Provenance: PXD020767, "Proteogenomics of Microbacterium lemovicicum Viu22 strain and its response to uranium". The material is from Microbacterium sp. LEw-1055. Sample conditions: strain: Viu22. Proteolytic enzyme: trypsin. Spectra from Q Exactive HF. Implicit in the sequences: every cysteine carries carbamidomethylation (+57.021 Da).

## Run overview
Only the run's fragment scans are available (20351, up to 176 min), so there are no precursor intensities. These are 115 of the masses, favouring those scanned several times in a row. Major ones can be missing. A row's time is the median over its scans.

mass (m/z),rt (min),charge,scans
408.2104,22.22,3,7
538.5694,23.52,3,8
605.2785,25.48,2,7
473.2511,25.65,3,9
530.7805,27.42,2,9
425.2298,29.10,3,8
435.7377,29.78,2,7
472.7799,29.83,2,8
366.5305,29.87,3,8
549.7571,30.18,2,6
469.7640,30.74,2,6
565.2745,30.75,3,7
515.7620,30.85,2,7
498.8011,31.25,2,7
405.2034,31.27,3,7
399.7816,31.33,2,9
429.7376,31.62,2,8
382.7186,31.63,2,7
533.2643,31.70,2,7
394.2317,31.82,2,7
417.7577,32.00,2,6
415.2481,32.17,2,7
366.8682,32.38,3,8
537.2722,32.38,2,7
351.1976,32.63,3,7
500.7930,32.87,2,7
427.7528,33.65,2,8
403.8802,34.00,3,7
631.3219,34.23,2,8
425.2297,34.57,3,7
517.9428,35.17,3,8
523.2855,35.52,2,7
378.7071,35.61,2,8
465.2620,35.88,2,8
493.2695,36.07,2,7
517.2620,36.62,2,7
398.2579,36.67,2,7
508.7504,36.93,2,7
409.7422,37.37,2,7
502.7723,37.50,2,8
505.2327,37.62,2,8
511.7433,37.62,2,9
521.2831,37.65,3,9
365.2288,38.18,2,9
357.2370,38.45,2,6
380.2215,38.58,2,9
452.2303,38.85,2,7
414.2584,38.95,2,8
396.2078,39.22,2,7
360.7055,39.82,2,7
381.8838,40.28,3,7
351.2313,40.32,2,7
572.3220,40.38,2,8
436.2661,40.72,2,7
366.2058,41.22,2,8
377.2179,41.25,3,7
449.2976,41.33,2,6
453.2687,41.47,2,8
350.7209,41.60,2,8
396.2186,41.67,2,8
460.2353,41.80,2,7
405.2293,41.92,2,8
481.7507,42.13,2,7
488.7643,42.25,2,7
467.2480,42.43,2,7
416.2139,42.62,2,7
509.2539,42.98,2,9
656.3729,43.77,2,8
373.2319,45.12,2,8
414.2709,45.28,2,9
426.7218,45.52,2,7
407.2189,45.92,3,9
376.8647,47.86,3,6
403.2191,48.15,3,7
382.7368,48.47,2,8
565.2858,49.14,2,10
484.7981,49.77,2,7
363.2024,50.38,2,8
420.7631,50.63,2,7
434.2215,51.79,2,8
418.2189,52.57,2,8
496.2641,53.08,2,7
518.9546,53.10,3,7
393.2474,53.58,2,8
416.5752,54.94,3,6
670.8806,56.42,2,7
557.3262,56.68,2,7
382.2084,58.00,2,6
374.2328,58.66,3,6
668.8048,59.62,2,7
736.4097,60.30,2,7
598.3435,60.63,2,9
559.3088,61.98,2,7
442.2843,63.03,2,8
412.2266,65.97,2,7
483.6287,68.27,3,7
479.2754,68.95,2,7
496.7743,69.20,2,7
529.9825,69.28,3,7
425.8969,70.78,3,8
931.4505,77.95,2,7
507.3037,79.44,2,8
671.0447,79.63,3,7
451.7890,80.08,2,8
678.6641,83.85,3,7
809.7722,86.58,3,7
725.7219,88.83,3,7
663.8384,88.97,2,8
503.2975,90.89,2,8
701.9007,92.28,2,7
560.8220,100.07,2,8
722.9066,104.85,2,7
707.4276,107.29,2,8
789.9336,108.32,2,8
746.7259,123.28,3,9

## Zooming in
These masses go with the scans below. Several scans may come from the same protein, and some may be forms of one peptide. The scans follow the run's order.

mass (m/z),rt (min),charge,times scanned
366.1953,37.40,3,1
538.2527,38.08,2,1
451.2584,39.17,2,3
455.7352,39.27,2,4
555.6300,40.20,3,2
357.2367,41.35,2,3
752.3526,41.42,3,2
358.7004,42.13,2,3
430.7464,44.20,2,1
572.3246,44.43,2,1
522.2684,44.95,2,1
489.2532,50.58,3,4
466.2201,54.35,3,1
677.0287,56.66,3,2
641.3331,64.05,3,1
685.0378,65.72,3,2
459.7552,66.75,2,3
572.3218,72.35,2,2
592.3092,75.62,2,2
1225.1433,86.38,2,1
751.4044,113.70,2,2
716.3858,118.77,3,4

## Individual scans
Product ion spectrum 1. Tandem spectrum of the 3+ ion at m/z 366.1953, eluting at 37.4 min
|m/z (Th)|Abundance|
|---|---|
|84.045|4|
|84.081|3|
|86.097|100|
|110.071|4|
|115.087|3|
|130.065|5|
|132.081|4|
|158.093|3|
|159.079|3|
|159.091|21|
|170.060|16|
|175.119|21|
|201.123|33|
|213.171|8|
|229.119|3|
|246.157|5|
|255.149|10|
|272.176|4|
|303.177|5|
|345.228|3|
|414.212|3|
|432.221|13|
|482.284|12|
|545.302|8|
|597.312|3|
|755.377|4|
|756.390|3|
Matched peaks: 175.12 y1 +R, 246.16 y2 +A, 345.23 y3 +V, 482.28 y4 +H, 597.31 y5 +D, 755.38 y7 +GT, 229.12 b2 +ID, 158.09 y1-NH3, 201.12 a2, 86.10 immonium L/I, 110.07 immonium H
Rank 1: IDLGTDHVAR, 0.99

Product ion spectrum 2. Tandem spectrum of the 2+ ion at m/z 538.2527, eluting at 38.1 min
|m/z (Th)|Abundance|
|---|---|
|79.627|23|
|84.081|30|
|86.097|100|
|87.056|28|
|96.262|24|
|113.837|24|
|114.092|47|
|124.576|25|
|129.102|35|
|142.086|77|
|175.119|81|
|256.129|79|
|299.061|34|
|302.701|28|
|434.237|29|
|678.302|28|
Matched peaks: 175.12 y1 +R, 434.24 y4 +TSA, 678.30 y6 +DE, 142.09 b1 +[+42.0106]-V, 256.13 b2 +N, 114.09 a1, 87.06 immonium N
Rank 1: [+42.0106]-VNAADETSAR, 0.98

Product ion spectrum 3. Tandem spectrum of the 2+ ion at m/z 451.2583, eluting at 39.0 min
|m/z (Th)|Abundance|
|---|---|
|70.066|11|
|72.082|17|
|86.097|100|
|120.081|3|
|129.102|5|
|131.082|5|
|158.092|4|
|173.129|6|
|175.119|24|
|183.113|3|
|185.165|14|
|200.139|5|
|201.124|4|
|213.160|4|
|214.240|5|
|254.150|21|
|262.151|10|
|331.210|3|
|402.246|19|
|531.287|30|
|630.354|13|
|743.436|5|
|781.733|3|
Matched peaks: 175.12 y1 +R, 331.21 y3 +GV, 402.25 y4 +A, 531.29 y5 +E, 630.35 y6 +V, 743.44 y7 +L, 158.09 y1-NH3, 254.15 b3-H2O, 131.08 a2, 173.13 int(SL-CO), 183.11 int(SL-H2O), 185.17 int(LV-CO), 201.12 int(SL), 213.16 int(LV), 72.08 immonium V, 86.10 immonium L/I
Rank 1: ASLVEAGVR, 0.99

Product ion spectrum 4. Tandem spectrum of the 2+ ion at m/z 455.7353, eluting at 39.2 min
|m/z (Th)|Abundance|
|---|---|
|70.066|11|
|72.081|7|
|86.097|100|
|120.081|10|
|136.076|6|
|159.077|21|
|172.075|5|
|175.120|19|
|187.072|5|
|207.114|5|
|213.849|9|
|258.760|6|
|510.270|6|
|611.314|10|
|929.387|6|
Matched peaks: 175.12 y1 +R, 510.27 y4 +TAY, 611.31 y5 +T, 187.07 b2 +DA, 159.08 a2, 86.10 immonium L/I, 136.08 immonium Y
Rank 1: DAITTAYR, 0.99

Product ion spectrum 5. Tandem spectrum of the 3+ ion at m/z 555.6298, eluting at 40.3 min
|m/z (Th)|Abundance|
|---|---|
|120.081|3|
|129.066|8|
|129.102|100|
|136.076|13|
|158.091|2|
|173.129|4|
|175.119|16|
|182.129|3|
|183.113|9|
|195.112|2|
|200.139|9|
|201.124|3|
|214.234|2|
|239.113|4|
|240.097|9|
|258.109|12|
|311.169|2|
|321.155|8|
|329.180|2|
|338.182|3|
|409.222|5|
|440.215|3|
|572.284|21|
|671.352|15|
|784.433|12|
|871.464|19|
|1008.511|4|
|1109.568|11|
Matched peaks: 175.12 y1 +R, 338.18 y2 +Y, 409.22 y3 +A, 572.28 y4 +Y, 671.35 y5 +V, 784.43 y6 +L, 871.46 y7 +S, 1008.51 y8 +H, 1109.57 y9 +T, 200.14 b2 +AK, 329.18 b3 +E, 158.09 y1-NH3, 321.16 y2-NH3, 182.13 b2-H2O, 183.11 b2-NH3, 311.17 b3-H2O, 440.22 b4-NH3, 173.13 int(VT-CO), 201.12 int(VT), 239.11 int(TH), 240.10 int(EQ-H2O), 258.11 int(EQ), 136.08 immonium Y
Rank 1: AKEQVTHSLVYAYR, 0.98
From: Large ribosomal subunit protein bL20 (rplT, A0A147F3R0, Microbacterium testaceum)

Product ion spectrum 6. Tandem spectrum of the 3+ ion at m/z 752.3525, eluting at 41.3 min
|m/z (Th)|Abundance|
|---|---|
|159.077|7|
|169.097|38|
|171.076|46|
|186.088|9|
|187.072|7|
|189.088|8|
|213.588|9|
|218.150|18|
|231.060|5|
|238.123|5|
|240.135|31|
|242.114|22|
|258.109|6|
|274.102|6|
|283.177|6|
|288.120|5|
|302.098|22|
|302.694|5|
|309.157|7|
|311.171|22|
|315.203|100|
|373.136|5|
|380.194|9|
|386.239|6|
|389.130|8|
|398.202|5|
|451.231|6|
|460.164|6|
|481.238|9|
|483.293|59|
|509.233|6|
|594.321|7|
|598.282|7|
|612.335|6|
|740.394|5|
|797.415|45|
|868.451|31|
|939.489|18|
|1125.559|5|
Matched peaks: 218.15 y2 +AK, 315.20 y3 +P, 386.24 y4 +A, 483.29 y5 +P, 612.34 y6 +E, 740.39 y7 +Q, 797.42 y8 +G, 868.45 y9 +A, 939.49 y10 +A, 1125.56 y12 +DA, 189.09 b2 +TS, 594.32 y6-H2O, 171.08 b2-H2O, 242.11 b3-H2O, 481.24 b6-H2O, 159.08 int(SA), 169.10 int(AP), 186.09 int(GQ), 187.07 int(AD), 231.06 int(DD), 240.14 int(APA), 258.11 int(QE), 274.10 int(SAD), 288.12 int(ASE), 302.10 int(ADD), 311.17 int(APAA), 373.14 int(ADDA), 389.13 int(SADD), 398.20 int(PAAAS)
Rank 1: TSAPAAASEASADDAAAGQEPAPAK, 0.90

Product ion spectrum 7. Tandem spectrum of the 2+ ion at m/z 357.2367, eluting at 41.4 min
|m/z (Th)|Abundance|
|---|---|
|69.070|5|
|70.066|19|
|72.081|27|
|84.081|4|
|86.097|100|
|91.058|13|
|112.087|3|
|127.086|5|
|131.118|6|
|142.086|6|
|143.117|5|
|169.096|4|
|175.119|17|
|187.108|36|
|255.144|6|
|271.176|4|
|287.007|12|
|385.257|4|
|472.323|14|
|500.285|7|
Matched peaks: no assignments
Rank 1: unassigned

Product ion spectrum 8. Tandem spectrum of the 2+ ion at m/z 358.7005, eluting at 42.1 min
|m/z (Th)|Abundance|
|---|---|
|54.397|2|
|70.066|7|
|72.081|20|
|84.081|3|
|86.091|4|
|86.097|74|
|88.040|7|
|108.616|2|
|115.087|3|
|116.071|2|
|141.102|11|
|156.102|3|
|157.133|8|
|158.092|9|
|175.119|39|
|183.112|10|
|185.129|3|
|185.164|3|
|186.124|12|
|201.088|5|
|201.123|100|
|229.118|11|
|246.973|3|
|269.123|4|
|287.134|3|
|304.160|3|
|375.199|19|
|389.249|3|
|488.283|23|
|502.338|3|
Matched peaks: no assignments
Rank 1: no peptide assigned

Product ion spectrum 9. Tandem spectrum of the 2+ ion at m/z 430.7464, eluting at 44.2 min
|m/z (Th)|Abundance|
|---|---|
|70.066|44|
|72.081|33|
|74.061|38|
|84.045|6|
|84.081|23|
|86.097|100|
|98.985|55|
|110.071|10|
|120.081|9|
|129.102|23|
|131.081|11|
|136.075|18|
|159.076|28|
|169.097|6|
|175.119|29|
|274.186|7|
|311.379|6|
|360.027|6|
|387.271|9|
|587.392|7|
Matched peaks: 175.12 y1 +R, 274.19 y2 +V, 387.27 y3 +L, 587.39 y5 +SL, 159.08 b2 +TG, 74.06 a1, 131.08 a2, 72.08 immonium V, 86.10 immonium L/I
Rank 1: TGDSLLVR, 0.99

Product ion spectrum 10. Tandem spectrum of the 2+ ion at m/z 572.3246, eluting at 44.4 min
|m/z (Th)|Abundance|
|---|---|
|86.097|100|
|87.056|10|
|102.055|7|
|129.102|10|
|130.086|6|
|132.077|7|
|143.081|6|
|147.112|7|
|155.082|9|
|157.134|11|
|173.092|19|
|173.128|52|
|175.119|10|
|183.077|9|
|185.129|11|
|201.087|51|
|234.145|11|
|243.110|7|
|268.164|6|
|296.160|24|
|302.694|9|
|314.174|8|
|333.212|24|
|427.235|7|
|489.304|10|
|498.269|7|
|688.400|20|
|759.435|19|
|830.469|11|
Matched peaks: 147.11 y1 +K, 234.15 y2 +S, 333.21 y3 +V, 489.30 y5 +GV, 688.40 y8 +GAA, 759.44 y9 +A, 830.47 y10 +A, 201.09 b2 +EA, 314.17 b3 +I, 129.10 y1-H2O, 130.09 y1-NH3, 183.08 b2-H2O, 296.16 b3-H2O, 102.06 a1, 173.09 a2, 143.08 int(AA), 157.13 int(AI-CO), 185.13 int(AI), 86.10 immonium L/I
Rank 1: EAIAAGAAGVVSK, 0.70 or EALAAGAAGVVSK, 0.30
The sequence fits with Ile and with Leu.
From: Response regulator (PWF71_05645, A0AAJ6ASL8, Microbacterium maritypicum)

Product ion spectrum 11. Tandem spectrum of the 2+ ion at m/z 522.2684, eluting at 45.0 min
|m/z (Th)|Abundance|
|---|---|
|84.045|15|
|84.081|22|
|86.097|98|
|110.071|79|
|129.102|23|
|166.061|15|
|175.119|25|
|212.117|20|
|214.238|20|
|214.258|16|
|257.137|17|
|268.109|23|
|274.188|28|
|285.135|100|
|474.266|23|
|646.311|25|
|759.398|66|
Matched peaks: 175.12 y1 +R, 274.19 y2 +V, 474.27 y4 +AE, 646.31 y6 +GD, 759.40 y7 +L, 285.14 b2 +FH, 257.14 a2, 84.05 immonium E-H2O, 86.10 immonium L/I, 110.07 immonium H
Rank 1: FHLGDAEVR, 0.99

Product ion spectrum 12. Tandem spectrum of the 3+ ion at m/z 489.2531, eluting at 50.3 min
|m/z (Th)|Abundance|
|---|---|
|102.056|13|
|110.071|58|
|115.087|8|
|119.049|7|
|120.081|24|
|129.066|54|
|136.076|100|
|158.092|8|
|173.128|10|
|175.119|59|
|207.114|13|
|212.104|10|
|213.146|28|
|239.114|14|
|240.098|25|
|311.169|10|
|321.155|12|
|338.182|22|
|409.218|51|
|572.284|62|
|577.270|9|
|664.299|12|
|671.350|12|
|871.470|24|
Against scan 5, the neutral mass is about 199.13 Da lighter. Shared peaks include scan 5's y1, y2, y3, y4, y5 and y7.
Matched peaks: 175.12 y1 +R, 338.18 y2 +Y, 409.22 y3 +A, 572.28 y4 +Y, 671.35 y5 +V, 871.47 y7 +SL, 158.09 y1-NH3, 321.16 y2-NH3, 240.10 b2-H2O, 577.27 b5-H2O, 664.30 b6-H2O, 102.06 a1, 239.11 int(TH), 110.07 immonium H, 136.08 immonium Y
Rank 1: EQVTHSLVYAYR, 0.99
From: Large ribosomal subunit protein bL20 (rplT, A0A147F3R0, Microbacterium testaceum)

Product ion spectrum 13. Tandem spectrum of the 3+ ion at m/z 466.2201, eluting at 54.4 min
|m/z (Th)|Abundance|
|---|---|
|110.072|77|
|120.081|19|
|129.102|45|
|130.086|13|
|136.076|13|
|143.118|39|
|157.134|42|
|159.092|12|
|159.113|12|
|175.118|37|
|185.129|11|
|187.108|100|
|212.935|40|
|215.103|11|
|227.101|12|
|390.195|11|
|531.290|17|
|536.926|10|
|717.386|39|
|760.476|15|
Matched peaks: no assignments
Rank 1: none found

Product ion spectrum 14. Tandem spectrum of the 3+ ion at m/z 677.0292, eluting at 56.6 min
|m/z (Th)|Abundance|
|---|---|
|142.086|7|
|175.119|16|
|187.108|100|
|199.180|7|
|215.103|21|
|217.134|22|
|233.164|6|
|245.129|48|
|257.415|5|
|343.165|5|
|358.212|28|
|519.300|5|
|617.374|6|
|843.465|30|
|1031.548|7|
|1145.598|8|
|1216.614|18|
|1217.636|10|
Matched peaks: 175.12 y1 +R, 617.37 y5, 843.47 y7 +PE, 1031.55 y9 +ST, 1145.60 y10 +N, 1216.61 y11 +A, 215.10 b2 +DV, 343.17 b3 +Q, 187.11 a2, 217.13 int(PF-CO), 245.13 int(PF), 358.21 int(PFL)
Rank 1: DVQPFLIANSTPEKGKER, 0.90

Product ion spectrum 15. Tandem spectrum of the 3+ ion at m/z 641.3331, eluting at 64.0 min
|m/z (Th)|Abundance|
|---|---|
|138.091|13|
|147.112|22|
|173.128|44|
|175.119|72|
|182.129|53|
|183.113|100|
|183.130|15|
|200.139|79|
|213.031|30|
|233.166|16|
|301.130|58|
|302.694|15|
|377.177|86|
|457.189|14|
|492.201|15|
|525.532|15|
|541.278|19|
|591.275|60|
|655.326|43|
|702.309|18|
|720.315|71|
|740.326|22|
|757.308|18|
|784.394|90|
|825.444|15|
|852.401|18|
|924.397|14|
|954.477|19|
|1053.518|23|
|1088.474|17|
Matched peaks: 175.12 y1 +R, 541.28 y5, 655.33 y6 +N, 954.48 y9 +EGL, 784.39 b8
Rank 1: DALRADAALAEGLNTHAGR, 0.90
Likely also present: YHPTEEPSFIEVDSDR [z=3] - 301.13 b2, 377.18 y3, 492.20 y4, 591.28 y5, 720.32 y6

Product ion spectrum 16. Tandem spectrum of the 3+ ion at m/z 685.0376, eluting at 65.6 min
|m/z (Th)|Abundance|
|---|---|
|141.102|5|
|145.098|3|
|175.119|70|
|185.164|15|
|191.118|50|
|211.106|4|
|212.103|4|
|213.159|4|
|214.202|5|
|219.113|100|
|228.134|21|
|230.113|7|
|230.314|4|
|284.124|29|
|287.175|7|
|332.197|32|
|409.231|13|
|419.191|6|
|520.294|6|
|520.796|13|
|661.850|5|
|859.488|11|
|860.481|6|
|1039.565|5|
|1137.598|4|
Matched peaks: 175.12 y1 +R, 409.23 y3 +PH, 520.29 y8^2, 661.85 y11^2 +PAD, 219.11 b2 +FA, 332.20 b3 +I, 859.49 y7-NH3, 191.12 a2, 185.16 int(IV-CO), 212.10 int(QT-H2O), 213.16 int(IV), 228.13 int(VQ), 230.11 int(QT), 284.12 int(PAD)
Rank 1: FAIVQTAPADYPTIRPHR, 0.90
From: Aminopeptidase N (MTE01_24380, A0A4Y3QPA4, Microbacterium testaceum)

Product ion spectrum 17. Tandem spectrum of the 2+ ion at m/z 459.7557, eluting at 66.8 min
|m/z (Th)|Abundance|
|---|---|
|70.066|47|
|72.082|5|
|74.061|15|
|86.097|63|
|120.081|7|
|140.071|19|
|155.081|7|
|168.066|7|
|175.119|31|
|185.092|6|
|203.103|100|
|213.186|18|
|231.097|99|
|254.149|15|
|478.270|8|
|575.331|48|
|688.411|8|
Matched peaks: 175.12 y1 +R, 478.27 y4 +GVF, 575.33 y5 +P, 688.41 y6 +L, 231.10 b2 +TE, 74.06 a1, 203.10 a2, 155.08 int(PG), 254.15 int(PGV), 70.07 immonium P, 72.08 immonium V, 86.10 immonium L/I, 120.08 immonium F
Rank 1: TELPGVFR, 0.99

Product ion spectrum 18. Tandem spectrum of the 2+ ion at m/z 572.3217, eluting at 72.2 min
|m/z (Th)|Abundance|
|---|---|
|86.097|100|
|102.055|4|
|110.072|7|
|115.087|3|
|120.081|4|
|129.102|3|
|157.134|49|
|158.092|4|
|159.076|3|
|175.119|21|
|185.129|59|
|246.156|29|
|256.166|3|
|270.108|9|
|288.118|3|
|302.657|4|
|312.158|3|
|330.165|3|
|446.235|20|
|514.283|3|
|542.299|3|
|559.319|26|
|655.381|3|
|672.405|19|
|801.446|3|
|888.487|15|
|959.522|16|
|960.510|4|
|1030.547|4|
Matched peaks: 175.12 y1 +R, 246.16 y2 +A, 446.24 y4 +AE, 559.32 y5 +L, 672.41 y6 +I, 801.45 y7 +E, 888.49 y8 +S, 959.52 y9 +A, 1030.55 y10 +A, 185.13 b2 +LA, 256.17 b3 +A, 158.09 y1-NH3, 542.30 y5-NH3, 655.38 y6-NH3, 157.13 a2, 159.08 int(AS), 270.11 int(ASE-H2O), 288.12 int(ASE), 312.16 int(SEI-H2O), 330.17 int(SEI), 86.10 immonium L/I, 102.06 immonium E
Rank 1: LAASEILAEAR, 0.99

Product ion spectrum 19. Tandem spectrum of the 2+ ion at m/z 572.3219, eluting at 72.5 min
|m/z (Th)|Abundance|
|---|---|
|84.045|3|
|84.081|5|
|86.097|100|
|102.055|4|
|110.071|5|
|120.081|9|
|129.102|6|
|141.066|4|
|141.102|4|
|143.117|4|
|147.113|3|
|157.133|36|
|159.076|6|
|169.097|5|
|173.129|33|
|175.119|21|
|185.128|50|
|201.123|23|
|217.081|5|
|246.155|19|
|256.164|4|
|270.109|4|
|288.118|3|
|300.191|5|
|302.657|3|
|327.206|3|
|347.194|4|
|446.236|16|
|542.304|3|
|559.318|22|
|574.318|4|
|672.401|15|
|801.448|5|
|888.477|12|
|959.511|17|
The same precursor as scan 18 and at about the same time. The peaks in common include scan 18's y1, y2, y4, y5, y6, y7, y8 and y9.
Matched peaks: 175.12 y1 +R, 246.16 y2 +A, 446.24 y4 +AE, 559.32 y5 +L, 672.40 y6 +I, 801.45 y7 +E, 888.48 y8 +S, 959.51 y9 +A, 185.13 b2 +LA, 256.16 b3 +A, 157.13 a2, 141.07 int(AS-H2O), 159.08 int(AS), 217.08 int(SE), 270.11 int(ASE-H2O), 288.12 int(ASE), 84.05 immonium E-H2O, 86.10 immonium L/I, 102.06 immonium E
Rank 1: LAASEILAEAR, 0.99

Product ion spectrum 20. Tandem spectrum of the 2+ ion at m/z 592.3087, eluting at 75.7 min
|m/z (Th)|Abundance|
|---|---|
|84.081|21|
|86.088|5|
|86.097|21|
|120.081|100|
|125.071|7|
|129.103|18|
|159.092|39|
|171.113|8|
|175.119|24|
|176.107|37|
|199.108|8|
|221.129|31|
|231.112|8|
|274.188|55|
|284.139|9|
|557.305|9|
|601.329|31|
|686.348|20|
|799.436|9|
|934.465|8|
Matched peaks: 175.12 y1 +R, 274.19 y2 +V, 557.31 y5 +APD, 686.35 y6 +E, 799.44 y7 +L, 199.11 b2 +TP, 171.11 a2, 284.14 int(PW), 86.10 immonium L/I, 159.09 immonium W
Rank 1: TPWLEAPDVR, 0.99

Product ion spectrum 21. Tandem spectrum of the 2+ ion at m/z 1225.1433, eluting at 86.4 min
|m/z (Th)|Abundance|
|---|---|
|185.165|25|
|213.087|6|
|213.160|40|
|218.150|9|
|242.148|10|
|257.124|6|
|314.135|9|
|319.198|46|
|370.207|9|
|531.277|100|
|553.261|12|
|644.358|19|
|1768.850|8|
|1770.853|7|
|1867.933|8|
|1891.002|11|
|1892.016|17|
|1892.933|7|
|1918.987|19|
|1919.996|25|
Matched peaks: 218.15 y2 +AK, 319.20 y3 +T, 531.28 y5 +PD, 644.36 y6 +I, 1768.85 y17, 1867.93 y18 +V, 213.16 b2 +IV, 1918.99 b18, 185.17 a2, 1891.00 a18, 213.09 int(PD), 242.15 int(IQ), 257.12 int(QQ), 314.14 int(PDT), 370.21 int(IQQ), 1892.02 a18 M+1, 1920.00 b18 M+1
Rank 1: IVIQQVEAEQTTSSGLVIPDTAK with a sodium ion in place of a proton (+21.982 Da); the site is not settled, 0.40

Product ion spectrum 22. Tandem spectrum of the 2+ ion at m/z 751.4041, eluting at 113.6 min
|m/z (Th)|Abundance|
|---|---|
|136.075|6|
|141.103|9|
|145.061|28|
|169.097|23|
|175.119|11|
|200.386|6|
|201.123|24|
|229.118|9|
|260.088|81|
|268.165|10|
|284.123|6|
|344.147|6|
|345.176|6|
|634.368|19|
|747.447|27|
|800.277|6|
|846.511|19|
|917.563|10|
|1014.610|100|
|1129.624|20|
Matched peaks: 175.12 y1 +R, 634.37 y5, 747.45 y6 +L, 846.51 y7 +V, 917.56 y8 +A, 1014.61 y9 +P, 145.06 b2 +SG, 260.09 b3 +D, 141.10 int(PA-CO), 169.10 int(PA), 201.12 int(DI-CO), 229.12 int(DI), 268.17 int(PAV), 284.12 int(DPA), 344.15 int(DID)
Rank 1: SGDIDPAVLFQLAR, 0.85 or SGDLDPAVLFQLAR, 0.15
The sequence fits with Ile and with Leu.
From: Acetate kinase (ackA, A0A147F8I0, Microbacterium testaceum)

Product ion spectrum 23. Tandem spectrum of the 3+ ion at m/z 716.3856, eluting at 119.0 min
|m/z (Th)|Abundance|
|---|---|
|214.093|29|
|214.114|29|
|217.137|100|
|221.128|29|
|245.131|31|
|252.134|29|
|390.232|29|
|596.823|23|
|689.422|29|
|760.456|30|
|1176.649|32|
Matched peaks: 390.23 y4, 689.42 y7 +SLV, 760.46 y8 +A, 1176.65 y12, 245.13 b2 +ML, 217.14 a2
Rank 1: MLAELAVNEPATFASLVATAK, 0.90

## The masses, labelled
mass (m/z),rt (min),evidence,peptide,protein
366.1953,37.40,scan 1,IDLGTDHVAR,-
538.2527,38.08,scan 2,[+42.0106]-VNAADETSAR,-
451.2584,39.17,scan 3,ASLVEAGVR,-
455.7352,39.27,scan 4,DAITTAYR,-
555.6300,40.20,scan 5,AKEQVTHSLVYAYR,rplT
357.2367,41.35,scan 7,not assigned,-
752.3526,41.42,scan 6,TSAPAAASEASADDAAAGQEPAPAK,-
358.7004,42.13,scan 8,not assigned,-
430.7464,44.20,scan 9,TGDSLLVR,-
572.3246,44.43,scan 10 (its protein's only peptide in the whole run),EAIAAGAAGVVSK (I or L uncertain),Response regulator (A0AAJ6ASL8) (rests on one peptide)
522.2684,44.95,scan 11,FHLGDAEVR,-
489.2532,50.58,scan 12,EQVTHSLVYAYR,rplT
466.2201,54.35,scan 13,not assigned,-
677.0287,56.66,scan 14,DVQPFLIANSTPEKGKER,-
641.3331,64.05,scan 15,DALRADAALAEGLNTHAGR,-
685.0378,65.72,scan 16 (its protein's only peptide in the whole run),FAIVQTAPADYPTIRPHR,Aminopeptidase N (A0A4Y3QPA4) (rests on one peptide)
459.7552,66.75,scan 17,TELPGVFR,-
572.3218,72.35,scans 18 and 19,LAASEILAEAR,-
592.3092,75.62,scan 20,TPWLEAPDVR,-
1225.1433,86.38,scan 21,"IVIQQVEAEQTTSSGLVIPDTAK, carrying a sodium ion in place of a proton (+21.982 Da) at an undetermined site (only a guess)",-
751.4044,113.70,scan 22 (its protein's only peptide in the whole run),SGDIDPAVLFQLAR,ackA (rests on one peptide)
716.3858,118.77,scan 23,MLAELAVNEPATFASLVATAK,-

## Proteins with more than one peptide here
- Scans 5 and 12: 2 peptides of Large ribosomal subunit protein bL20 (rplT, A0A147F3R0, Microbacterium testaceum). These scans cover residues 35-48 of its 127 residues.